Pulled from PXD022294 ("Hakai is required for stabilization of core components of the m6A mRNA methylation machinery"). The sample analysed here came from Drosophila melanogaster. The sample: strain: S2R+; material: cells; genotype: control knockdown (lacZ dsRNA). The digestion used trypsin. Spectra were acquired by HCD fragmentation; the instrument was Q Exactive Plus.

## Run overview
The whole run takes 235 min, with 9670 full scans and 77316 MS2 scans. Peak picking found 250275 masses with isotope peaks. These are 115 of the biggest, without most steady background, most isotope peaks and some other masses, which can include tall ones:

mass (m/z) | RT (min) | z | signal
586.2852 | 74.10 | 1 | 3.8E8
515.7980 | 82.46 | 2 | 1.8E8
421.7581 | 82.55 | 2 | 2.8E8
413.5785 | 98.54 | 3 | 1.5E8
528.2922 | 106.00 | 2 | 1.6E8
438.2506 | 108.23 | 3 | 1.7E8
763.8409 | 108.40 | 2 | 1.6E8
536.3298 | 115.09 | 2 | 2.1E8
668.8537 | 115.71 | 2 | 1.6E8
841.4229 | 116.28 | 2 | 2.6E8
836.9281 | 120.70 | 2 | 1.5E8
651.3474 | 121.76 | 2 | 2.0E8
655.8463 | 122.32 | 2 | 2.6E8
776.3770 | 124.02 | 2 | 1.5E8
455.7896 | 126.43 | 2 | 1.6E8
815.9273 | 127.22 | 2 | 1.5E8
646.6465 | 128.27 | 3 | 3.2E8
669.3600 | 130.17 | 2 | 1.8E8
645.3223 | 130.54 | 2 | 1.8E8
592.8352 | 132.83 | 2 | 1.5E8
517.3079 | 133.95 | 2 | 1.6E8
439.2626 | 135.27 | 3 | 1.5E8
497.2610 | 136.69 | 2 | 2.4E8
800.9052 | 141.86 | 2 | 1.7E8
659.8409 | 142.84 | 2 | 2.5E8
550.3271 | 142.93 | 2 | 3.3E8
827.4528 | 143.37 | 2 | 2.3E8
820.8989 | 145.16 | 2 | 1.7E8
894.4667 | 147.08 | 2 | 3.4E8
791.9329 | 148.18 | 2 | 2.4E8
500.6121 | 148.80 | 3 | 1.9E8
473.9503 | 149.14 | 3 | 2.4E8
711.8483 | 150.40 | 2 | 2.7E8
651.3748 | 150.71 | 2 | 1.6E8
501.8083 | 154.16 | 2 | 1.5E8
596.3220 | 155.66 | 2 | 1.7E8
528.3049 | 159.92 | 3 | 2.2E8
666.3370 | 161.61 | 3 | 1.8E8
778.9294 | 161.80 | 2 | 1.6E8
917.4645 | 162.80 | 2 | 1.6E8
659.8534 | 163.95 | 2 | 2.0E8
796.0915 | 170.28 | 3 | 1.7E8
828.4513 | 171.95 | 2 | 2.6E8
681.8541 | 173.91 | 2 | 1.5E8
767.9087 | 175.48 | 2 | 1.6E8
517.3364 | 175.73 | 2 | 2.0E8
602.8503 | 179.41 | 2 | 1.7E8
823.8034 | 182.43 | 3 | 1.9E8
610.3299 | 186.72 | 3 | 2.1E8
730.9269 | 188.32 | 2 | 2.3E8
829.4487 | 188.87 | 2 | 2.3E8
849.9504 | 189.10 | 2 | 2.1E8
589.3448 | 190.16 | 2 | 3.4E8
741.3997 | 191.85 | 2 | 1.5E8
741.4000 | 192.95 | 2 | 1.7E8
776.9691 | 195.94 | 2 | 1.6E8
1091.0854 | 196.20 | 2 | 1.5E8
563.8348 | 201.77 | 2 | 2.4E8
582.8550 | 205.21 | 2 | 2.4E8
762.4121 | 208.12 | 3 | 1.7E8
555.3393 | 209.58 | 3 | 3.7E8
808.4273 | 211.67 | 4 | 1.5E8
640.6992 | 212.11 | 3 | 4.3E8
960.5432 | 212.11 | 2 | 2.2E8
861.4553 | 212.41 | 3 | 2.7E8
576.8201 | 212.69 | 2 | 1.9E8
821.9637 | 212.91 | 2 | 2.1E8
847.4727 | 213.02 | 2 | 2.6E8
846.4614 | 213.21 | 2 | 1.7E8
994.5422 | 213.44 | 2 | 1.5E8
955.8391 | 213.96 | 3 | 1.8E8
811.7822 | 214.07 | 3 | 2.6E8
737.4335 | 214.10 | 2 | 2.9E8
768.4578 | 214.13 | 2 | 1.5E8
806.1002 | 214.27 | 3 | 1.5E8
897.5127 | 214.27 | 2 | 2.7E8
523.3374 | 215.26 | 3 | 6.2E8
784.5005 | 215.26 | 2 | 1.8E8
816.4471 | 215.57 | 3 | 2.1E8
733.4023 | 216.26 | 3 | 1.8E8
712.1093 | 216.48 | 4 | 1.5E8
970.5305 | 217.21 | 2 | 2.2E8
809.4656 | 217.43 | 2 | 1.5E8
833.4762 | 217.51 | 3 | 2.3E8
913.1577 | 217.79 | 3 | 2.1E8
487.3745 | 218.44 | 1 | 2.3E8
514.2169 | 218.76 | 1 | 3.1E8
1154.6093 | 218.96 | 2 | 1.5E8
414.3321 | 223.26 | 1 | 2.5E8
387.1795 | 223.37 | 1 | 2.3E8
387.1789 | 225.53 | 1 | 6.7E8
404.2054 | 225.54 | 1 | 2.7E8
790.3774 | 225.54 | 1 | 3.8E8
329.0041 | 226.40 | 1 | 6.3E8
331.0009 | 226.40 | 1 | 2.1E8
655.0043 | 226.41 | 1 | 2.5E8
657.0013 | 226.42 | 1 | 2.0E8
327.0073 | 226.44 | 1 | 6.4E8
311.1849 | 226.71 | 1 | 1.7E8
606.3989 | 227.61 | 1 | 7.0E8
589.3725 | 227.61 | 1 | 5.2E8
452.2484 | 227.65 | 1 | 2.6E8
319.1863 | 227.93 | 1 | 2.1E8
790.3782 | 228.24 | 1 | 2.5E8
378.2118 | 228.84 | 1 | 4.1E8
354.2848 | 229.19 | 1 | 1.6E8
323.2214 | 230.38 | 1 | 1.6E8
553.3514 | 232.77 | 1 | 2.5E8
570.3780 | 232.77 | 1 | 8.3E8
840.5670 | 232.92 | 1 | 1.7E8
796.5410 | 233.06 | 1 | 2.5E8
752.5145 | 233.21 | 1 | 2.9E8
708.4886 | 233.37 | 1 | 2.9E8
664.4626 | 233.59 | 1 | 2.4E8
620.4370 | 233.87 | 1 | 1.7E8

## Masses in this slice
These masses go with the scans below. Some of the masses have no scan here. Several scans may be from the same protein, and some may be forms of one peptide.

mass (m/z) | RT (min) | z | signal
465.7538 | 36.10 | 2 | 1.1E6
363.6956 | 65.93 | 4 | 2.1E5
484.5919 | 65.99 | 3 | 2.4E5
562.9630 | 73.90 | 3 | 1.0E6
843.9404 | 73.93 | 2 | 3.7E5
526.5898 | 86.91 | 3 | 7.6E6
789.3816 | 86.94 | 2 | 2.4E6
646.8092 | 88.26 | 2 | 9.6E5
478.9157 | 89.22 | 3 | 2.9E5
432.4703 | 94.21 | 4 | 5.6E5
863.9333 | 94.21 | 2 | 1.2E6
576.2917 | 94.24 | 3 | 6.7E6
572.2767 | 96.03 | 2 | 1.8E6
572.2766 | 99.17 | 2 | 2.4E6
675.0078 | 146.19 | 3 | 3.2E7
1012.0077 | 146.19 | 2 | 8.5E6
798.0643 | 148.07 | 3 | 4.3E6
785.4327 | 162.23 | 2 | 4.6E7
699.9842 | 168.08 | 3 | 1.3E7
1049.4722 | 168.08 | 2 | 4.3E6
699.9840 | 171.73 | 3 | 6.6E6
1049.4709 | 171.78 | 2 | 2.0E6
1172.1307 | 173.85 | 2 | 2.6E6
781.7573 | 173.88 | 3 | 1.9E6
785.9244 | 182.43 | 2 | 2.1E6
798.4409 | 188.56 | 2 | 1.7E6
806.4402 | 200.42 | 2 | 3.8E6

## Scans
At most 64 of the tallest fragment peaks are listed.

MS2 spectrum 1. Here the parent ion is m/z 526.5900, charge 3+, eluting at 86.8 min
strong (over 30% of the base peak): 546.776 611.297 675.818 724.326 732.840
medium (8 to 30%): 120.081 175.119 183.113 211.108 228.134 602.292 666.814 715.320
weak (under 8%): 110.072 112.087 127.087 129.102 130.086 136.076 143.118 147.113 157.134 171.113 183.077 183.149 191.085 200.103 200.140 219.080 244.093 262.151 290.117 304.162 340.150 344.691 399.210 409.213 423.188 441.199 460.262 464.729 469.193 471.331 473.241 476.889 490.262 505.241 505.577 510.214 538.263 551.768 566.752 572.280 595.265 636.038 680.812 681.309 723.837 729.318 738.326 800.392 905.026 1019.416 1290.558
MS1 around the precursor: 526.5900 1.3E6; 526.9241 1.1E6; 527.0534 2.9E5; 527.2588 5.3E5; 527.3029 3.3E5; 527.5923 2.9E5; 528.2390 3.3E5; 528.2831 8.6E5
Peaks accounted for: y1+ at 175.119, y2+ at 304.162, y3+ at 460.262, y5++ at 344.691, y6++ at 409.213, y7++ at 473.241, y8++ at 546.776, y9++ at 611.297, y10++ at 675.818, y11++ at 732.840, b2+ at 228.134, y4-NH3+ at 572.280, y6-NH3+ at 800.392, y7-NH3++ at 464.729, y8-NH3++ at 538.263, y9-H2O++ at 602.292, y10-H2O++ at 666.814, y11-H2O++ at 723.837, y11-NH3++ at 724.326, b2-NH3+ at 211.108, b3-NH3+ at 340.150, b4-NH3+ at 469.193, a2+ at 200.140, internal NE at 244.093, immonium R-NH3 at 112.087, immonium F at 120.081
Putative peptide: LNEEFQEVERER (0.99)
Protein: Protein lava lamp (lva, Q8MSS1)

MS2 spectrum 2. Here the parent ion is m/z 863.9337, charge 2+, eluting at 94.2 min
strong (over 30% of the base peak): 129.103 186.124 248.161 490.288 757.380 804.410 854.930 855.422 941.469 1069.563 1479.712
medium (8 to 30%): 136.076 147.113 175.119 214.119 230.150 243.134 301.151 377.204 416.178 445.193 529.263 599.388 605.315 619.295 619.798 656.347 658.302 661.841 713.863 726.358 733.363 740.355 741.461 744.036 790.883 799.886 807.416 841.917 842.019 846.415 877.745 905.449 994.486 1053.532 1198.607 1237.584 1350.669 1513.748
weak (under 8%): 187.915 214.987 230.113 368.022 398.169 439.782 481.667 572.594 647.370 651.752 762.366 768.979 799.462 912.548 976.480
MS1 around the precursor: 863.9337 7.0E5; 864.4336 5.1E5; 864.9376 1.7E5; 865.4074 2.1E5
Peaks accounted for: y1+ at 147.113, y2+ at 248.161, y3+ at 377.204, y4+ at 490.288, y5+ at 605.315, y7+ at 804.410, y8+ at 941.469, y9+ at 1069.563, y10+ at 1198.607, y11++ at 656.347, y12++ at 713.863, y13+ at 1513.748, y13++ at 757.380, b2+ at 214.119, b3+ at 301.151, b4+ at 416.178, b5+ at 529.263, b6+ at 658.302, b11+ at 1237.584, b11++ at 619.295, b12+ at 1350.669, b13+ at 1479.712, b13++ at 740.355, b14++ at 790.883, y1-H2O+ at 129.103, y2-H2O+ at 230.150, b4-H2O+ at 398.169, b8-H2O+ at 905.449, b9-H2O+ at 976.480, a2+ at 186.124, prec-H2O++ at 854.930, prec-NH3++ at 855.422, internal LE at 243.134, internal SDLE at 445.193, b11++ isotope at 619.798
Putative peptide: NVSDLEKHAQDLETK (0.99)
Protein: Protein lava lamp (lva, Q8MSS1)

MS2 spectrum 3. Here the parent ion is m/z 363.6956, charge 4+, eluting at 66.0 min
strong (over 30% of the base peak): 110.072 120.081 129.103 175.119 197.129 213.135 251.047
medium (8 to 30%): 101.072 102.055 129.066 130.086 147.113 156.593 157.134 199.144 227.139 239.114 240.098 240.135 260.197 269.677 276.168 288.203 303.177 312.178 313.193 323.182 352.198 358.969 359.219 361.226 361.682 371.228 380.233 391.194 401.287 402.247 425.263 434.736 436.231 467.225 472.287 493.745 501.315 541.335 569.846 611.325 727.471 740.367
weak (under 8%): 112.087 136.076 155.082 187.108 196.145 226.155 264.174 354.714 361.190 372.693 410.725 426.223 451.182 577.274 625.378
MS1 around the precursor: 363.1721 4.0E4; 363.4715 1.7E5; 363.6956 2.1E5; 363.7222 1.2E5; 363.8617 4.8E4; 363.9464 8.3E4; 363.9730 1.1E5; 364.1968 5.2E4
Peaks accounted for: y1+ at 175.119, y2+ at 312.178, y2++ at 156.593, y3+ at 425.263, y3++ at 213.135, y5+ at 611.325, y6+ at 740.367, y7++ at 434.736, y8+++ at 323.182, y6-H2O++ at 361.682, y7-NH3++ at 426.223, b2-H2O+ at 239.114, b2-NH3+ at 240.098, b3-H2O+ at 352.198, b4-H2O+ at 467.225, a1+ at 101.072, immonium E at 102.055, immonium H at 110.072, immonium R-NH3 at 112.087
Putative peptide: QQLDVKEADLHR (0.99)
Protein: Protein lava lamp (lva, Q8MSS1)

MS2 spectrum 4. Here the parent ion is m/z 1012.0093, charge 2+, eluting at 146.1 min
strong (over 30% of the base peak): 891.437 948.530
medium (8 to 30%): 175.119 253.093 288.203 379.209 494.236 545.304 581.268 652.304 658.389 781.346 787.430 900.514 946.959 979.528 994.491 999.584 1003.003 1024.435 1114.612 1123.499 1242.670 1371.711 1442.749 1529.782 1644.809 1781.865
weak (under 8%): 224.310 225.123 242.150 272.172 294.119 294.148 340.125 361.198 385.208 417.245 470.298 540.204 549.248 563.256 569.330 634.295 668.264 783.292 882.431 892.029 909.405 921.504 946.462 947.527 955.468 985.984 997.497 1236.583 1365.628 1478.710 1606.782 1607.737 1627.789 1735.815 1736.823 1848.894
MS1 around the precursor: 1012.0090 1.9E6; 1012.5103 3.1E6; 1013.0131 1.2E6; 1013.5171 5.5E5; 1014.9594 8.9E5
Peaks accounted for: y1+ at 175.119, y2+ at 288.203, y3+ at 417.245, y4+ at 545.304, y5+ at 658.389, y6+ at 787.430, y7+ at 900.514, y8+ at 999.584, y9+ at 1114.612, y10+ at 1242.670, y11+ at 1371.711, y12+ at 1442.749, y13+ at 1529.782, y14+ at 1644.809, y15+ at 1781.865, y15++ at 891.437, y16++ at 955.468, b2+ at 242.150, b3+ at 379.209, b4+ at 494.236, b5+ at 581.268, b6+ at 652.304, b7+ at 781.346, b8+ at 909.405, b9+ at 1024.435, b10+ at 1123.499, b11+ at 1236.583, b12+ at 1365.628, b13+ at 1478.710, b14+ at 1606.782, b15+ at 1735.815, b16+ at 1848.894, y14-NH3+ at 1627.789, y15-H2O++ at 882.431, y16-H2O++ at 946.462, y16-NH3++ at 946.959, b2-NH3+ at 225.123, b3-H2O+ at 361.198, b5-H2O+ at 563.256, b6-H2O+ at 634.295, prec-H2O++ at 1003.003, internal HD at 253.093, internal HDS at 340.125, b15+ isotope at 1736.823
Putative peptide: LQHDSAEQDVLELQELR (0.99)
Protein: Protein lava lamp (lva, Q8MSS1)

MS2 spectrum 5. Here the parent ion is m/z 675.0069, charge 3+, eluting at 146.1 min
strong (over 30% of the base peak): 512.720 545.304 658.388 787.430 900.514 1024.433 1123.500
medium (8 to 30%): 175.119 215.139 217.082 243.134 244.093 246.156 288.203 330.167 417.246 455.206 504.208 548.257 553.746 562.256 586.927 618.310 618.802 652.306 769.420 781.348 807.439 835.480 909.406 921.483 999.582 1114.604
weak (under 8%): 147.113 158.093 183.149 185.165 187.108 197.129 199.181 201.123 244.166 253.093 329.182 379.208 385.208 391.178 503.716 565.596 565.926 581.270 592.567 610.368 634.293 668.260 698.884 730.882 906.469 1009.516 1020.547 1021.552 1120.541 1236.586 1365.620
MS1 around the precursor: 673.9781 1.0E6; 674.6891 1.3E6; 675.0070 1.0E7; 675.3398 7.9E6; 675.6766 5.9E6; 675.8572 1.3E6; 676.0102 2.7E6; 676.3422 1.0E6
Same neutral mass as scan 4, at another charge and at about the same time. The peaks in common include scan 4's y2+, y3+, y4+, y5+, y6+, y7+, y8+ and y9+.
Peaks accounted for: y1+ at 175.119, y2+ at 288.203, y3+ at 417.246, y4+ at 545.304, y5+ at 658.388, y6+ at 787.430, y7+ at 900.514, y8+ at 999.582, y9+ at 1114.604, b3+ at 379.208, b5+ at 581.270, b6+ at 652.306, b7+ at 781.348, b7++ at 391.178, b8+ at 909.406, b8++ at 455.206, b9+ at 1024.433, b9++ at 512.720, b10+ at 1123.500, b10++ at 562.256, b11+ at 1236.586, b11++ at 618.802, b12+ at 1365.620, y1-NH3+ at 158.093, y6-H2O+ at 769.420, b6-H2O+ at 634.293, b9-H2O++ at 503.716, b9-NH3++ at 504.208, b10-NH3++ at 553.746, internal LE-CO at 215.139, internal LE at 243.134, internal QD at 244.093, internal HD at 253.093
Putative peptide: LQHDSAEQDVLELQELR (0.99)
Protein: Protein lava lamp (lva, Q8MSS1)

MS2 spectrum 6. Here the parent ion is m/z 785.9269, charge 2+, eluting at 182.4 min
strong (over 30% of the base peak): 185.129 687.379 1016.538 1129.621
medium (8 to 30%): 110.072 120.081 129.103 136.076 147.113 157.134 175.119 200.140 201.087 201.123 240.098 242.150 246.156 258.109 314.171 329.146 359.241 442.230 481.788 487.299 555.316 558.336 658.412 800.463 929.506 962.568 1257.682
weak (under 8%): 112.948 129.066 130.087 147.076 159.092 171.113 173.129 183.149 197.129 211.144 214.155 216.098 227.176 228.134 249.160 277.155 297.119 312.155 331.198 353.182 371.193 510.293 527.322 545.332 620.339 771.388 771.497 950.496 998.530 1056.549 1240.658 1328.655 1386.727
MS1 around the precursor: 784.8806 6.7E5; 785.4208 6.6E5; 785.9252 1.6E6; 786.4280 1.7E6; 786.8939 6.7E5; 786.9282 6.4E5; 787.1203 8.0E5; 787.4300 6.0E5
Peaks accounted for: y1+ at 175.119, y2+ at 246.156, y3+ at 359.241, y4+ at 487.299, y5+ at 558.336, y6+ at 687.379, y7+ at 800.463, y8+ at 929.506, y9+ at 1016.538, y10+ at 1129.621, y11+ at 1257.682, y12+ at 1386.727, b2+ at 185.129, b3+ at 314.171, b4+ at 442.230, b5+ at 555.316, b7+ at 771.388, y9-H2O+ at 998.530, y11-NH3+ at 1240.658, y11-H2O++ at 620.339, a2+ at 157.134, a5+ at 527.322, internal LS-CO at 173.129, internal AE at 201.087, internal LS at 201.123, internal QL-CO at 214.155, internal EQ-H2O at 240.098, internal QL at 242.150, internal EQ at 258.109, internal AEQ at 329.146, internal EQL-H2O at 353.182, internal EQL at 371.193
Putative peptide: LAEQLSELQ(deam)AQLAR (0.99)
Protein: Protein lava lamp (lva, Q8MSS1)

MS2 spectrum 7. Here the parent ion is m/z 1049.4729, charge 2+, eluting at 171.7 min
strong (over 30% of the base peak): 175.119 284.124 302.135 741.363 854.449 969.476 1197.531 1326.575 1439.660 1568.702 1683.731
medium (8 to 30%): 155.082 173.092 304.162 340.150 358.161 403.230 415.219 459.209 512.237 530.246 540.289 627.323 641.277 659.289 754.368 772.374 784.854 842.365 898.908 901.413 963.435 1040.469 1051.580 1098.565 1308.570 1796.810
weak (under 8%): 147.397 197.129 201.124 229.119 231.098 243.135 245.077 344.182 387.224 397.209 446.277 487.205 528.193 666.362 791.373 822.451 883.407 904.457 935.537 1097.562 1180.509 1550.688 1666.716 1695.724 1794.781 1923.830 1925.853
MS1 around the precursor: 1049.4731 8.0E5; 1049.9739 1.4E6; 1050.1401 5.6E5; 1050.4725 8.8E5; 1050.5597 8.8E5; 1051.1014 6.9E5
Peaks accounted for: y1+ at 175.119, y2+ at 304.162, y3+ at 403.230, y4+ at 540.289, y5+ at 627.323, y6+ at 741.363, y7+ at 854.449, y8+ at 969.476, y9+ at 1197.531, y10+ at 1326.575, y11+ at 1439.660, y12+ at 1568.702, y12++ at 784.854, y13+ at 1683.731, y13++ at 842.365, y14+ at 1796.810, y14++ at 898.908, y15+ at 1925.853, y15++ at 963.435, b2+ at 173.092, b3+ at 302.135, b4+ at 415.219, b5+ at 530.246, b6+ at 659.289, b7+ at 772.374, b8+ at 901.413, b14+ at 1695.724, b15+ at 1794.781, b16+ at 1923.830, y9-NH3+ at 1180.509, y10-H2O+ at 1308.570, y12-H2O+ at 1550.688, y13-NH3+ at 1666.716, b2-H2O+ at 155.082, b3-H2O+ at 284.124, b4-H2O+ at 397.209, b5-H2O+ at 512.237, b6-H2O+ at 641.277, b7-H2O+ at 754.368, b8-H2O+ at 883.407, a4+ at 387.224, prec-H2O++ at 1040.469, internal LD-CO at 201.124, internal LD at 229.119, internal TE at 231.098, internal EL at 243.135, internal DE at 245.077, internal ELD-H2O at 340.150, internal TEL at 344.182, internal ELD at 358.161, internal TELD at 459.209, internal ELDE at 487.205
Putative peptide: ATELDELEC(nem)DLNSHVER (0.99)
Protein: Protein lava lamp (lva, Q8MSS1)

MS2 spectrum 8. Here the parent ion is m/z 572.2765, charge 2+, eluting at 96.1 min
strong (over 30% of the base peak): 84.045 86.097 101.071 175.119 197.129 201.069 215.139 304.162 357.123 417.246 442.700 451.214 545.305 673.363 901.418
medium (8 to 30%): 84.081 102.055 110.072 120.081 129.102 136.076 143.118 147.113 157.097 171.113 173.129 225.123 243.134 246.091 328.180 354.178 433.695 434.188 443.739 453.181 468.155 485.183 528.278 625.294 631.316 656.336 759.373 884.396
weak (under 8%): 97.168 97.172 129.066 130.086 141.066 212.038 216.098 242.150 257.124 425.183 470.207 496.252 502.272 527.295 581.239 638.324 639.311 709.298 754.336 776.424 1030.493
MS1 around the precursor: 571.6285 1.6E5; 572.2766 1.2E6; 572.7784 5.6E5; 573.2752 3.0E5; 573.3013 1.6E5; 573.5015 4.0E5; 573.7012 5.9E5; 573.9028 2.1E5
Peaks accounted for: y1+ at 175.119, y2+ at 304.162, y3+ at 417.246, y4+ at 545.305, y5+ at 673.363, y6+ at 901.418, y6++ at 451.214, b2+ at 243.134, y4-H2O+ at 527.295, y4-NH3+ at 528.278, y5-NH3+ at 656.336, y5-H2O++ at 328.180, y6-NH3+ at 884.396, y6-NH3++ at 442.700, b2-H2O+ at 225.123, b3-H2O+ at 453.181, b4-H2O+ at 581.239, b5-H2O+ at 709.298, a1+ at 102.055, a2+ at 215.139, internal QL at 242.150, internal QQ at 257.124, internal C(nem)Q at 357.123, internal LC(nem)Q at 470.207, internal C(nem)QQ at 485.183, immonium E-H2O at 84.045, immonium L/I at 86.097, immonium Q at 101.071
Putative peptide: ELC(nem)QQLER (0.99)
Protein: Protein lava lamp (lva, Q8MSS1)

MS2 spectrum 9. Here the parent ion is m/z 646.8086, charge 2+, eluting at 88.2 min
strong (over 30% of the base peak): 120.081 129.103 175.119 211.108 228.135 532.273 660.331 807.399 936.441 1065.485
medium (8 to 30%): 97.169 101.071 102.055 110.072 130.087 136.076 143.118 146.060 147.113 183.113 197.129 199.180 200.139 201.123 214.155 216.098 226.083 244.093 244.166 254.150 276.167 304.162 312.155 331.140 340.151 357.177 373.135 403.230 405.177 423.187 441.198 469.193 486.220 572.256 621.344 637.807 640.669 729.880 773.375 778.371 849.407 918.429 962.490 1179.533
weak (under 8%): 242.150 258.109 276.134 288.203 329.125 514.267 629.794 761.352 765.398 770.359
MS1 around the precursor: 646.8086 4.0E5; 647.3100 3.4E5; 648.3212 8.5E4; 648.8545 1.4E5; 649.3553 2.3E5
Against scan 1, the neutral mass is about 285.15 Da lighter. Recurring here: scan 1's b2+, y1+ and y2+.
Peaks accounted for: y1+ at 175.119, y2+ at 304.162, y3+ at 403.230, y4+ at 532.273, y5+ at 660.331, y6+ at 807.399, y7+ at 936.441, y8+ at 1065.485, y9+ at 1179.533, b2+ at 228.135, b3+ at 357.177, b4+ at 486.220, b6+ at 761.352, y4-H2O+ at 514.267, y7-H2O+ at 918.429, b2-NH3+ at 211.108, b3-NH3+ at 340.151, b4-NH3+ at 469.193, a2+ at 200.139, prec-H2O++ at 637.807, internal NE-CO at 216.098, internal NE-H2O at 226.083, internal NE at 244.093, internal QE at 258.109, internal FQ at 276.134, internal NEE at 373.135, internal EFQ at 405.177, immonium Q at 101.071, immonium E at 102.055, immonium F at 120.081
Putative peptide: LNEEFQEVER (0.99)
Protein: Protein lava lamp (lva, Q8MSS1)

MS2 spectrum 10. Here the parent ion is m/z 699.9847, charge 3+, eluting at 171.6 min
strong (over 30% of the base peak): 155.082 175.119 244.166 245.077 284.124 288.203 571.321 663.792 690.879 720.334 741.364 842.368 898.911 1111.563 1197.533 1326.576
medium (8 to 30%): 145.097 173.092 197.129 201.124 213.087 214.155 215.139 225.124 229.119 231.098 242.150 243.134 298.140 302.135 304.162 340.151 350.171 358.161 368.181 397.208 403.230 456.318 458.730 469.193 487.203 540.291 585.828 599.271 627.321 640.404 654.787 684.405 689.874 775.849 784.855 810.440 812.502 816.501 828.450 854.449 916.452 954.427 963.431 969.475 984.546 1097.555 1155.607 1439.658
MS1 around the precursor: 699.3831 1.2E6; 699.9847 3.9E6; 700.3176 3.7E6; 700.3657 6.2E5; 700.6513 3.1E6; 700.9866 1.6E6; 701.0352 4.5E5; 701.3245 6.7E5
The same neutral mass as scan 7, at another charge and at about the same time. The peaks in common include scan 7's y8+, y9+, y10+, y11+, y12++, y13++, y14++ and y15++.
Peaks accounted for: y1+ at 175.119, y2+ at 304.162, y3+ at 403.230, y4+ at 540.291, y5+ at 627.321, y6+ at 741.364, y7+ at 854.449, y8+ at 969.475, y9+ at 1197.533, y9++ at 599.271, y10+ at 1326.576, y10++ at 663.792, y11+ at 1439.658, y11++ at 720.334, y12++ at 784.855, y13++ at 842.368, y14++ at 898.911, y15++ at 963.431, b2+ at 173.092, b3+ at 302.135, y10-H2O++ at 654.787, y12-H2O++ at 775.849, y15-H2O++ at 954.427, b2-H2O+ at 155.082, b3-H2O+ at 284.124, b4-H2O+ at 397.208, a2+ at 145.097, internal LD-CO at 201.124, internal TE-H2O at 213.087, internal EL-CO at 215.139, internal EL-H2O at 225.124, internal LD at 229.119, internal TE at 231.098, internal EL at 243.134, internal DE at 245.077, internal ELD-H2O at 340.151, internal ELD at 358.161, internal ELDE at 487.203
Putative peptide: ATELDELEC(nem)DLNSHVER (0.99)
Protein: Protein lava lamp (lva, Q8MSS1)

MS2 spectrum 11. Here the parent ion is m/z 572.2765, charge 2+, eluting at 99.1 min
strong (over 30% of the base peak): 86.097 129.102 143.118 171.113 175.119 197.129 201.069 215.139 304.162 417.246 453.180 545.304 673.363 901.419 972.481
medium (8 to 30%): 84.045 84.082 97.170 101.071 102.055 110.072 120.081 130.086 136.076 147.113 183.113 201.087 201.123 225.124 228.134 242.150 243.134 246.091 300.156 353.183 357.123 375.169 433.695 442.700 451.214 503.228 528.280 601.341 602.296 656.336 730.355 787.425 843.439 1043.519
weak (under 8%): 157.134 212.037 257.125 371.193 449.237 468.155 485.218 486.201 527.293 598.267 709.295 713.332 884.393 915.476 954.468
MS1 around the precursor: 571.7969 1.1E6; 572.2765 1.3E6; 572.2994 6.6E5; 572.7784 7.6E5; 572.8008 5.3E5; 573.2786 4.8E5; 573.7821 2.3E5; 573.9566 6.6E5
Same precursor as scan 8, but 3 min later. Recurring here: scan 8's b2+, y1+, y2+, y3+, y4+, y5+, y6+ and y6++.
Peaks accounted for: y1+ at 175.119, y2+ at 304.162, y3+ at 417.246, y4+ at 545.304, y5+ at 673.363, y6+ at 901.419, y6++ at 451.214, b2+ at 243.134, y4-H2O+ at 527.293, y4-NH3+ at 528.280, y5-NH3+ at 656.336, y6-NH3+ at 884.393, y6-NH3++ at 442.700, b2-H2O+ at 225.124, b3-H2O+ at 453.180, b5-H2O+ at 709.295, a1+ at 102.055, a2+ at 215.139, internal QL at 242.150, internal QQ at 257.125, internal QLE-H2O at 353.183, internal C(nem)Q at 357.123, internal QLE at 371.193, internal LC(nem)QQ at 598.267, immonium E-H2O at 84.045, immonium L/I at 86.097, immonium Q at 101.071
Putative peptide: ELC(nem)QQLER (0.99)
Protein: Protein lava lamp (lva, Q8MSS1)

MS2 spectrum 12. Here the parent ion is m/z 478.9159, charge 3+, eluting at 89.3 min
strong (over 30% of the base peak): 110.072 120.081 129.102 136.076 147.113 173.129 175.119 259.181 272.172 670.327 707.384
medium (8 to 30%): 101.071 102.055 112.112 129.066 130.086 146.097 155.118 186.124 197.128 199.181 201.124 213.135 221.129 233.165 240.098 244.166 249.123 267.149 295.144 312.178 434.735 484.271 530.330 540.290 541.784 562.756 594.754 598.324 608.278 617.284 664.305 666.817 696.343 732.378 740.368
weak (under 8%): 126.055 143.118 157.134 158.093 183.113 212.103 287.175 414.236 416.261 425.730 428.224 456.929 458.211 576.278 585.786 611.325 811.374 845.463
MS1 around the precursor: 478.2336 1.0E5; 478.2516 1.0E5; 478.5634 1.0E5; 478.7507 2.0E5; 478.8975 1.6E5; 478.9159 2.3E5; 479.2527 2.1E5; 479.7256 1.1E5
Against scan 3, the neutral mass is about 17.03 Da lighter. The peaks in common include that scan's y1+, y2+, y3++, y5+, y6+ and y7++.
Peaks accounted for: y1+ at 175.119, y2+ at 312.178, y3++ at 213.135, y4+ at 540.290, y5+ at 611.325, y6+ at 740.368, y7++ at 434.735, y8++ at 484.271, y9++ at 541.784, y10++ at 598.324, b2+ at 240.098, y1-NH3+ at 158.093, y7-H2O++ at 425.730, a2+ at 212.103, immonium Q at 101.071, immonium E at 102.055, immonium H at 110.072
Putative peptide: (pyro)-QQLDVKEADLHR (0.99)
Protein: Protein lava lamp (lva, Q8MSS1)

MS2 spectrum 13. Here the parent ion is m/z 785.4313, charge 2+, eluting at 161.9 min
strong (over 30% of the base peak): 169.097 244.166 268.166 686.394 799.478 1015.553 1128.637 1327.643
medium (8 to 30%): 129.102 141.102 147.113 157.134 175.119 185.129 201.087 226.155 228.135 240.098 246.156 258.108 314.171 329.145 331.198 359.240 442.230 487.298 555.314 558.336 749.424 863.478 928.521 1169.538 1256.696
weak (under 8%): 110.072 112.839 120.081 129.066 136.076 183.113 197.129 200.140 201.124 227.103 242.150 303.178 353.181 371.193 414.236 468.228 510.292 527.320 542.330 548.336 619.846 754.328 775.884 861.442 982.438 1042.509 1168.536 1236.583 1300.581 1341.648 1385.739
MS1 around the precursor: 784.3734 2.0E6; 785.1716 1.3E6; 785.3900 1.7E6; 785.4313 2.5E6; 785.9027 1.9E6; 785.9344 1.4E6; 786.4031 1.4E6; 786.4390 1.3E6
Against scan 6, this peptide measures about 0.99 Da lighter. Shared peaks include scan 6's b3+, b4+, b5+, y1+, y2+, y3+, y4+ and y5+. Shifted by that mass: scan 6's y6+ to 686.394, y7+ to 799.478, y8+ to 928.521, y9+ to 1015.553, y10+ to 1128.637.
Peaks accounted for: y1+ at 175.119, y2+ at 246.156, y3+ at 359.240, y4+ at 487.298, y5+ at 558.336, y6+ at 686.394, y7+ at 799.478, y8+ at 928.521, y9+ at 1015.553, y10+ at 1128.637, y11+ at 1256.696, y12+ at 1385.739, b2+ at 185.129, b3+ at 314.171, b4+ at 442.230, b5+ at 555.314, y11-H2O++ at 619.846, a2+ at 157.134, a4+ at 414.236, a5+ at 527.320, internal LS-H2O at 183.113, internal AE at 201.087, internal LS at 201.124, internal EQ-H2O at 240.098, internal QL at 242.150, internal EQ at 258.108, internal AEQ at 329.145, internal EQL-H2O at 353.181, internal EQL at 371.193
Putative peptide: LAEQLSELQAQLAR (0.99)
Protein: Protein lava lamp (lva, Q8MSS1)

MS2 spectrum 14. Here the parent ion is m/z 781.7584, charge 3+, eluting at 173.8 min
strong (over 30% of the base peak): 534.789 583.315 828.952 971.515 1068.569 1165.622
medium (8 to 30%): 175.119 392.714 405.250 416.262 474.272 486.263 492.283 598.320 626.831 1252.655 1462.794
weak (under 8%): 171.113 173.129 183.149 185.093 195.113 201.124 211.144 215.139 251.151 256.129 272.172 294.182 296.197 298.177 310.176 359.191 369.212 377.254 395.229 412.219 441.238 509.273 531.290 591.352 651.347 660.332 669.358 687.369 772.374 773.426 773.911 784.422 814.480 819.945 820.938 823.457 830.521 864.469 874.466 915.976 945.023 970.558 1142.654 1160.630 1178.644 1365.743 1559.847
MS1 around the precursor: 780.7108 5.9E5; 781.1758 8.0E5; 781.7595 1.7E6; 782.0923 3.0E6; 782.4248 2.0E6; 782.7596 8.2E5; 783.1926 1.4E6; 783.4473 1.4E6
Peaks accounted for: y1+ at 175.119, y3+ at 416.262, y4+ at 531.290, y5+ at 660.332, y7+ at 874.466, y8+ at 971.515, y8++ at 486.263, y9+ at 1068.569, y9++ at 534.789, y10+ at 1165.622, y10++ at 583.315, y11+ at 1252.655, y11++ at 626.831, y12+ at 1365.743, y13+ at 1462.794, y14+ at 1559.847, y15++ at 828.952, y16++ at 864.469, b8+ at 687.369, b9+ at 784.422, b13+ at 1178.644, y15-H2O++ at 819.945, b3-H2O+ at 256.129, b4-H2O+ at 369.212, b7-H2O+ at 598.320, b8-H2O+ at 669.358, b13-H2O+ at 1160.630, internal SL-CO at 173.129, internal PI-CO at 183.149, internal SP at 185.093, internal PP at 195.113, internal SL at 201.124, internal PI at 211.144, internal TI at 215.139, internal PIS at 298.177, internal SSLA at 359.191, internal PPIS at 395.229, internal PPPI at 405.250, internal PTIE at 441.238, internal PPPIS at 492.283
Putative peptide: VSSLAASAPPPISPPPTIEDLQR (0.99)
Protein: Protein lava lamp (lva, Q8MSS1)

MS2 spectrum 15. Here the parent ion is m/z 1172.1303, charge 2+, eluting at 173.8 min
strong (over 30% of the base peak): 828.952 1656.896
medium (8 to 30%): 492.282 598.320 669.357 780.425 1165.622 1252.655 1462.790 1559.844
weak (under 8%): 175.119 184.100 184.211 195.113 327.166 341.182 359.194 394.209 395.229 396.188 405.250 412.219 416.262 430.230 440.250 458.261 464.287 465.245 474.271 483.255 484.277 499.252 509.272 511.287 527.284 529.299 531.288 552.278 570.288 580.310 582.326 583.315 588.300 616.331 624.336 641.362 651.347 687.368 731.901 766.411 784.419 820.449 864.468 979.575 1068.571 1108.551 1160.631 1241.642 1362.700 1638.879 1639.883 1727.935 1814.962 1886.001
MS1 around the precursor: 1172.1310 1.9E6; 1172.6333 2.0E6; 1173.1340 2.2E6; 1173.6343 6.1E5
Same neutral mass as scan 14, at another charge and at about the same time. The peaks in common include scan 14's y4+, y9+, y10+, y11+, y13+, y14+, y15++ and y16++.
Peaks accounted for: y1+ at 175.119, y3+ at 416.262, y4+ at 531.288, y9+ at 1068.571, y10+ at 1165.622, y11+ at 1252.655, y13+ at 1462.790, y13++ at 731.901, y14+ at 1559.844, y14++ at 780.425, y15+ at 1656.896, y15++ at 828.952, y16+ at 1727.935, y16++ at 864.468, y17+ at 1814.962, y18+ at 1886.001, b5+ at 458.261, b6+ at 529.299, b7+ at 616.331, b8+ at 687.368, b9+ at 784.419, y15-H2O+ at 1638.879, y15-NH3+ at 1639.883, b5-H2O+ at 440.250, b6-H2O+ at 511.287, b7-H2O+ at 598.320, b8-H2O+ at 669.357, b9-H2O+ at 766.411, b13-H2O+ at 1160.631, internal PP at 195.113, internal ASAP at 327.166, internal SSLA at 359.194, internal PPIS at 395.229, internal PPPI at 405.250, internal PPPIS at 492.282
Putative peptide: VSSLAASAPPPISPPPTIEDLQR (0.98)
Protein: Protein lava lamp (lva, Q8MSS1)

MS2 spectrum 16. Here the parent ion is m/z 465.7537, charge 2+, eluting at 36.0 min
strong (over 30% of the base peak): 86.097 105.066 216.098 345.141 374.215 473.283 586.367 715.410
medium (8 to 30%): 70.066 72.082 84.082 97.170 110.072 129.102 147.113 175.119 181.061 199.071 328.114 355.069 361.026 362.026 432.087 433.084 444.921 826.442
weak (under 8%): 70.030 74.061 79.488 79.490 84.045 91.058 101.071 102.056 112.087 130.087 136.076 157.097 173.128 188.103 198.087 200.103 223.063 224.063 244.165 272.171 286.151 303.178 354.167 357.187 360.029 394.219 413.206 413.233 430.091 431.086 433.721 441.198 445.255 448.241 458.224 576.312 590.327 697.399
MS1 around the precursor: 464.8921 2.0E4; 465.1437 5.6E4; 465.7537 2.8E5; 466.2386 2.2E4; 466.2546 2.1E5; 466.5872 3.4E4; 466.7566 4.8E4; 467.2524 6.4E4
Peaks accounted for: y1+ at 175.119, y2+ at 303.178, y3+ at 374.215, y4+ at 473.283, y5+ at 586.367, y6+ at 715.410, b2+ at 216.098, b3+ at 345.141, b4+ at 458.224, y2-NH3+ at 286.151, y3-NH3+ at 357.187, y6-H2O+ at 697.399, y7-NH3+ at 826.442, y7-H2O++ at 413.233, b2-H2O+ at 198.087, b2-NH3+ at 199.071, b3-NH3+ at 328.114, b4-NH3+ at 441.198, a2+ at 188.103, internal AQ at 200.103, immonium V at 72.082, immonium E-H2O at 84.045, immonium L/I at 86.097, immonium Q at 101.071, immonium E at 102.056, immonium R-NH3 at 112.087
Putative peptide: SQELVAQR (0.99)
Protein: Protein lava lamp (lva, Q8MSS1)

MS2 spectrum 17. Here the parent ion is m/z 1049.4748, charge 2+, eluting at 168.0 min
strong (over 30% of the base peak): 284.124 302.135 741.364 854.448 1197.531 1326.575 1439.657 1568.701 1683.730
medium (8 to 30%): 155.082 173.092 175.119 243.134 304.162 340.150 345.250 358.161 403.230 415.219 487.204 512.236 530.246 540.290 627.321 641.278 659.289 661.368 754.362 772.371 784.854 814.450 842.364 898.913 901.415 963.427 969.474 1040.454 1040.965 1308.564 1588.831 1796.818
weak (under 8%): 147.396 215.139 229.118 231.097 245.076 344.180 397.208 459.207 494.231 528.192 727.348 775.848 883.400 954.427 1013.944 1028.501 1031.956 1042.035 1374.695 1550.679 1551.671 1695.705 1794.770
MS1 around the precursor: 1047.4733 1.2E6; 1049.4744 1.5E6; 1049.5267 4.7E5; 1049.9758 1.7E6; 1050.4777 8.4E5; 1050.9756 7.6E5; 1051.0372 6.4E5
The same neutral mass as scan 10, at another charge, but 4 min earlier. Recurring here: scan 10's y8+, y9+, y10+, y11+, y12++, y13++, y14++ and y15++.
Peaks accounted for: y1+ at 175.119, y2+ at 304.162, y3+ at 403.230, y4+ at 540.290, y5+ at 627.321, y6+ at 741.364, y7+ at 854.448, y8+ at 969.474, y9+ at 1197.531, y10+ at 1326.575, y11+ at 1439.657, y12+ at 1568.701, y12++ at 784.854, y13+ at 1683.730, y13++ at 842.364, y14+ at 1796.818, y14++ at 898.913, y15++ at 963.427, b2+ at 173.092, b3+ at 302.135, b4+ at 415.219, b5+ at 530.246, b6+ at 659.289, b7+ at 772.371, b8+ at 901.415, b14+ at 1695.705, b15+ at 1794.770, y10-H2O+ at 1308.564, y12-H2O+ at 1550.679, y12-NH3+ at 1551.671, y12-H2O++ at 775.848, y15-H2O++ at 954.427, b2-H2O+ at 155.082, b3-H2O+ at 284.124, b4-H2O+ at 397.208, b5-H2O+ at 512.236, b6-H2O+ at 641.278, b7-H2O+ at 754.362, b8-H2O+ at 883.400, prec-NH3++ at 1040.965, internal EL-CO at 215.139, internal LD at 229.118, internal TE at 231.097, internal EL at 243.134, internal DE at 245.076, internal ELD-H2O at 340.150, internal TEL at 344.180, internal ELD at 358.161, internal TELD at 459.207, internal ELDE at 487.204
Putative peptide: ATELDELEC(nem)DLNSHVER (0.99)
Protein: Protein lava lamp (lva, Q8MSS1)

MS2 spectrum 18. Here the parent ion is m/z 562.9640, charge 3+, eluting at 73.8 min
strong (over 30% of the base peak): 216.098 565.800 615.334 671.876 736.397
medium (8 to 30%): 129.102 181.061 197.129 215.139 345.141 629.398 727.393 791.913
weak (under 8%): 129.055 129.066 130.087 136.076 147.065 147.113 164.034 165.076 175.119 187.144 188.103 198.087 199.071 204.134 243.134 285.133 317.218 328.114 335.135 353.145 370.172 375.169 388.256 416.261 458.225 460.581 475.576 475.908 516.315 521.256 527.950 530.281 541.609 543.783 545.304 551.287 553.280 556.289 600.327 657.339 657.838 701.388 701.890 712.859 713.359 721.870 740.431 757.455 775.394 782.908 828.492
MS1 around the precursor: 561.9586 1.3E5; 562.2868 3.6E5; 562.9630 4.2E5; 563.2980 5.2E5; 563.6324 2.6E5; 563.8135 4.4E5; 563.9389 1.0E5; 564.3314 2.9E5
Compared with scan 16, the neutral mass is about 756.38 Da heavier. Recurring here: that scan's b2+, b3+, b4+ and y1+.
Peaks accounted for: y1+ at 175.119, y3+ at 416.261, y4+ at 545.304, y6+ at 775.394, y8++ at 530.281, y9++ at 565.800, y10++ at 615.334, y11++ at 671.876, y12++ at 736.397, b2+ at 216.098, b3+ at 345.141, b4+ at 458.225, y12-H2O++ at 727.393, y13-NH3++ at 791.913, b2-H2O+ at 198.087, b2-NH3+ at 199.071, b3-NH3+ at 328.114, a2+ at 188.103, internal EL-CO at 215.139, internal EL at 243.134
Putative peptide: SQELVAQRTEELQR (0.99)
Protein: Protein lava lamp (lva, Q8MSS1)

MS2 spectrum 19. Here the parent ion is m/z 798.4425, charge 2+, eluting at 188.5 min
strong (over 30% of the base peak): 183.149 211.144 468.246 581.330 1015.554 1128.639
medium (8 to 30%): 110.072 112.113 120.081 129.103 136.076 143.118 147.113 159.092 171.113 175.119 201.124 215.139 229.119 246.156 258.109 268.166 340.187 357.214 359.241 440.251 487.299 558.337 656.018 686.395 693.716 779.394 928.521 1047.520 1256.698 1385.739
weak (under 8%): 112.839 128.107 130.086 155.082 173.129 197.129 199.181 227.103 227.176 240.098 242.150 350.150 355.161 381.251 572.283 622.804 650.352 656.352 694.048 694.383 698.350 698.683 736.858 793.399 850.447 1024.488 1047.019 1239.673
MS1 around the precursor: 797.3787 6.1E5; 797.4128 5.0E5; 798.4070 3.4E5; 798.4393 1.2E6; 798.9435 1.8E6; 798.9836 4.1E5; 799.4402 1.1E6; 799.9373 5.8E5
Compared with scan 13, this peptide measures about 26.02 Da heavier. Recurring here: that scan's y4+, y5+, y6+, y8+, y9+, y10+, y11+ and y12+. Shifted by that mass: that scan's b2+ to 211.144, b3+ to 340.187, b4+ to 468.246, b5+ to 581.330.
Peaks accounted for: y1+ at 175.119, y2+ at 246.156, y3+ at 359.241, y4+ at 487.299, y5+ at 558.337, y6+ at 686.395, y8+ at 928.521, y9+ at 1015.554, y10+ at 1128.639, y11+ at 1256.698, y12+ at 1385.739, b2+ at 211.144, b3+ at 340.187, b4+ at 468.246, b5+ at 581.330, y11-NH3+ at 1239.673, b6-H2O+ at 650.352, b7-H2O+ at 779.394, a1+ at 112.113, a2+ at 183.149, a4+ at 440.251, internal LS-CO at 173.129, internal LS at 201.124, internal EQ-H2O at 240.098, internal QL at 242.150, internal EQ at 258.109
Putative peptide: (+26)-LAEQLSELQAQLAR (0.85) / something else (0.15)
Protein: Protein lava lamp (lva, Q8MSS1)

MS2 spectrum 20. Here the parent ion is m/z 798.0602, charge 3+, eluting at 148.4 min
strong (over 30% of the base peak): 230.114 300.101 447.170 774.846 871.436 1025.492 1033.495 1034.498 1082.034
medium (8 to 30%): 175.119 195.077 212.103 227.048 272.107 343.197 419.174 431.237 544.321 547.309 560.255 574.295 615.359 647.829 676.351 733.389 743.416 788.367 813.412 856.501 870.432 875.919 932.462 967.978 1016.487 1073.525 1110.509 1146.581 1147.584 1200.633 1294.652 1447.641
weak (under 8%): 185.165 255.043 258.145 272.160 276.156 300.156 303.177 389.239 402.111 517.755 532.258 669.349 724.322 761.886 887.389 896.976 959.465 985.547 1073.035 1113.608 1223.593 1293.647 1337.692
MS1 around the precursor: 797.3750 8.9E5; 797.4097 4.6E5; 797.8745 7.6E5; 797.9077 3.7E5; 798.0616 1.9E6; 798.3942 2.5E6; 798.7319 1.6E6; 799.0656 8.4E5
Peaks accounted for: y1+ at 175.119, y2+ at 303.177, y3+ at 431.237, y4+ at 544.321, y5+ at 615.359, y6+ at 743.416, y7+ at 856.501, y8+ at 985.547, y9+ at 1113.608, y10+ at 1200.633, y11+ at 1337.692, y11++ at 669.349, y13++ at 761.886, y14++ at 875.919, y15++ at 932.462, y16++ at 967.978, y17++ at 1025.492, y18++ at 1082.034, b2+ at 230.114, b3+ at 343.197, y16-NH3++ at 959.465, y17-H2O++ at 1016.487, y18-H2O++ at 1073.035, y18-NH3++ at 1073.525, b2-H2O+ at 212.103, internal IDA at 300.156
Putative peptide: TQIDALC(nem)ANHSQELQALQQR (0.99)
Protein: Protein lava lamp (lva, Q8MSS1)
Likely co-fragmented peptide: C(nem)AFIYGHEGTLEK/2 at m/z 796.88, with y2+ at 276.156, b2+ at 300.101, y3+ at 389.239, b3+ at 447.170, y5+ at 547.309, b4+ at 560.255, y6+ at 676.351, y7+ at 813.412, y8+ at 870.432, y9+ at 1033.495, y10+ at 1146.581, y11+ at 1293.647

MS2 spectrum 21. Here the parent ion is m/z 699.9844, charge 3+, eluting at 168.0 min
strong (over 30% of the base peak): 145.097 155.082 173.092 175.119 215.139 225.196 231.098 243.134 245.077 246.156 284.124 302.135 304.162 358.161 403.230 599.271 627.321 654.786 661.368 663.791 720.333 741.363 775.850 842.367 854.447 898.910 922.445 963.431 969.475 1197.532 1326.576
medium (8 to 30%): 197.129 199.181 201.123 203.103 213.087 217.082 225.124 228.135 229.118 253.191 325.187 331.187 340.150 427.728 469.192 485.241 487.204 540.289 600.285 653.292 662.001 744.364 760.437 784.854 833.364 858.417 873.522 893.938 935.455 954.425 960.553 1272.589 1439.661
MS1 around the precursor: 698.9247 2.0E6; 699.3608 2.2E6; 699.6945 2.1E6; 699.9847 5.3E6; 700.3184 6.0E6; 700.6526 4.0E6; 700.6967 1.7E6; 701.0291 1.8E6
Same neutral mass as scan 7, at another charge, but 4 min earlier. The peaks in common include that scan's y8+, y9+, y10+, y11+, y12++, y13++, y14++ and y15++.
Peaks accounted for: y1+ at 175.119, y2+ at 304.162, y3+ at 403.230, y4+ at 540.289, y5+ at 627.321, y6+ at 741.363, y7+ at 854.447, y7++ at 427.728, y8+ at 969.475, y8++ at 485.241, y9+ at 1197.532, y9++ at 599.271, y10+ at 1326.576, y10++ at 663.791, y11+ at 1439.661, y11++ at 720.333, y12++ at 784.854, y13++ at 842.367, y14++ at 898.910, y15++ at 963.431, b2+ at 173.092, b3+ at 302.135, y10-H2O++ at 654.786, y12-H2O++ at 775.850, y13-H2O++ at 833.364, y15-H2O++ at 954.425, b2-H2O+ at 155.082, b3-H2O+ at 284.124, a2+ at 145.097, internal LD-CO at 201.123, internal TE-CO at 203.103, internal TE-H2O at 213.087, internal EL-CO at 215.139, internal DE-CO at 217.082, internal EL-H2O at 225.124, internal LN at 228.135, internal LD at 229.118, internal TE at 231.098, internal EL at 243.134, internal DE at 245.077, internal ELD-H2O at 340.150, internal ELD at 358.161, internal ELDE at 487.204
Putative peptide: ATELDELEC(nem)DLNSHVER (0.99)
Protein: Protein lava lamp (lva, Q8MSS1)

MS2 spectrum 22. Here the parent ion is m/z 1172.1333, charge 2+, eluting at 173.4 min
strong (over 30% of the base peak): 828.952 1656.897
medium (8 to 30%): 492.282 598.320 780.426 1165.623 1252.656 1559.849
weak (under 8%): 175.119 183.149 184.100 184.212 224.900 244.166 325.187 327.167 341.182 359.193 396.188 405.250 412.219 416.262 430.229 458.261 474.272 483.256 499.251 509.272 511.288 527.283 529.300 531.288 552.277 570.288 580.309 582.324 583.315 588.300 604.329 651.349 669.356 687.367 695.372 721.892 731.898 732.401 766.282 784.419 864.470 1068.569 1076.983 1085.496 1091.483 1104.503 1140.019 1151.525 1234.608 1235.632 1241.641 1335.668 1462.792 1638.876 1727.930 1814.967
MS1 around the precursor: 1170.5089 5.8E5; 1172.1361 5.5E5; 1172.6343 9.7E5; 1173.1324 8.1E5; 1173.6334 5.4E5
The same neutral mass as scan 14, at another charge and at about the same time. The peaks in common include that scan's y4+, y9+, y10+, y11+, y13+, y14+, y15++ and y16++.
Peaks accounted for: y1+ at 175.119, y3+ at 416.262, y4+ at 531.288, y9+ at 1068.569, y10+ at 1165.623, y11+ at 1252.656, y13+ at 1462.792, y13++ at 731.898, y14+ at 1559.849, y14++ at 780.426, y15+ at 1656.897, y15++ at 828.952, y16+ at 1727.930, y16++ at 864.470, y17+ at 1814.967, b5+ at 458.261, b6+ at 529.300, b8+ at 687.367, b9+ at 784.419, y11-NH3+ at 1235.632, y15-H2O+ at 1638.876, b6-H2O+ at 511.288, b7-H2O+ at 598.320, b8-H2O+ at 669.356, internal ASAP at 327.167, internal SSLA at 359.193, internal PPPI at 405.250, internal PPPIS at 492.282, y13++ isotope at 732.401
Putative peptide: VSSLAASAPPPISPPPTIEDLQR (0.99)
Protein: Protein lava lamp (lva, Q8MSS1)

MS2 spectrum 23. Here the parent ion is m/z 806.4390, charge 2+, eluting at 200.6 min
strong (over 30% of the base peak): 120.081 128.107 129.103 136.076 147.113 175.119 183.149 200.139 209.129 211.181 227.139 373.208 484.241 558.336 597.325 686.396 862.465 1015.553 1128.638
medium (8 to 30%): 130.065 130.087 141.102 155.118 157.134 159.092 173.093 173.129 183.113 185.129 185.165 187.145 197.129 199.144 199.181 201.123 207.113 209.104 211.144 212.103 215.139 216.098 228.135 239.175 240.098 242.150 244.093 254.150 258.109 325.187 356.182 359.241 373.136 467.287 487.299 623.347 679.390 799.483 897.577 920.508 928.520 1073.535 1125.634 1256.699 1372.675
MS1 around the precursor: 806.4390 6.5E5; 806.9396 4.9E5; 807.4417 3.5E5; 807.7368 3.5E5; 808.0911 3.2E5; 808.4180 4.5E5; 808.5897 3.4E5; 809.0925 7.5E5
Relative to scan 13, the neutral mass is about 42.02 Da heavier. The peaks in common include scan 13's y4+, y5+, y6+, y7+, y8+, y9+, y10+ and y11+. Moved by the same mass: that scan's b2+ to 227.139, b3+ to 356.182, b4+ to 484.241, b5+ to 597.325.
Peaks accounted for: y1+ at 175.119, y3+ at 359.241, y4+ at 487.299, y5+ at 558.336, y6+ at 686.396, y7+ at 799.483, y8+ at 928.520, y9+ at 1015.553, y10+ at 1128.638, y11+ at 1256.699, b2+ at 227.139, b3+ at 356.182, b4+ at 484.241, b5+ at 597.325, b2-H2O+ at 209.129, a1+ at 128.107, a2+ at 199.144
Putative peptide: (ac)-LAEQLSELQAQLAR (0.85) / something else (0.15)
Protein: Protein lava lamp (lva, Q8MSS1)

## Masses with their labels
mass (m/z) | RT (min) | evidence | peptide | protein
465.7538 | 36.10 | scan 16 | SQELVAQR | lva
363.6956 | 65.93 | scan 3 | QQLDVKEADLHR | lva
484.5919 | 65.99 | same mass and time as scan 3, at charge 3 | QQLDVKEADLHR | lva
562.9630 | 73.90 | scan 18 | SQELVAQRTEELQR | lva
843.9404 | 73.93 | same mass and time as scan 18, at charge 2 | SQELVAQRTEELQR | lva
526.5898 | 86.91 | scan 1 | LNEEFQEVERER | lva
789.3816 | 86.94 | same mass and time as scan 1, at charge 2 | LNEEFQEVERER | lva
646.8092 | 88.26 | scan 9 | LNEEFQEVER | lva
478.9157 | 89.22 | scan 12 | (pyro)-QQLDVKEADLHR | lva
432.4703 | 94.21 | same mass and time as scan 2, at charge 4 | NVSDLEKHAQDLETK | lva
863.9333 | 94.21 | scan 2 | NVSDLEKHAQDLETK | lva
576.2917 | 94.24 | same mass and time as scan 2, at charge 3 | NVSDLEKHAQDLETK | lva
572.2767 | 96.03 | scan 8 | ELC(nem)QQLER | lva
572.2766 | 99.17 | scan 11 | ELC(nem)QQLER | lva
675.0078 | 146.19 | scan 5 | LQHDSAEQDVLELQELR | lva
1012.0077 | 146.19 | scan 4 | LQHDSAEQDVLELQELR | lva
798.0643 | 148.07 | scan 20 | TQIDALC(nem)ANHSQELQALQQR | lva
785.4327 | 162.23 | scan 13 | LAEQLSELQAQLAR | lva
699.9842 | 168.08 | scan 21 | ATELDELEC(nem)DLNSHVER | lva
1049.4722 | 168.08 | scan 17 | ATELDELEC(nem)DLNSHVER | lva
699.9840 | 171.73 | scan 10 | ATELDELEC(nem)DLNSHVER | lva
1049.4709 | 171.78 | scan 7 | ATELDELEC(nem)DLNSHVER | lva
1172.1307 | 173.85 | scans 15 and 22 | VSSLAASAPPPISPPPTIEDLQR | lva
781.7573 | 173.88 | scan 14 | VSSLAASAPPPISPPPTIEDLQR | lva
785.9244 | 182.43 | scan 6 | LAEQLSELQ(deam)AQLAR | lva
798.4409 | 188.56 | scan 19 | (+26)-LAEQLSELQAQLAR | lva
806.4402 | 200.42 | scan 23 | (ac)-LAEQLSELQAQLAR | lva

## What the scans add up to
- Scans 1, 2, 3, 4, 5, 6, 7, 8, 9, 10, 11, 12, 13, 14, 15, 16, 17, 18, 19, 20, 21, 22 and 23: 12 peptides of Protein lava lamp (lva, Q8MSS1). These scans cover residues 1541-1552, 1565-1581, 1588-1621, 1633-1649, 1664-1683, 1708-1721 and 1769-1806 of its 2779 residues.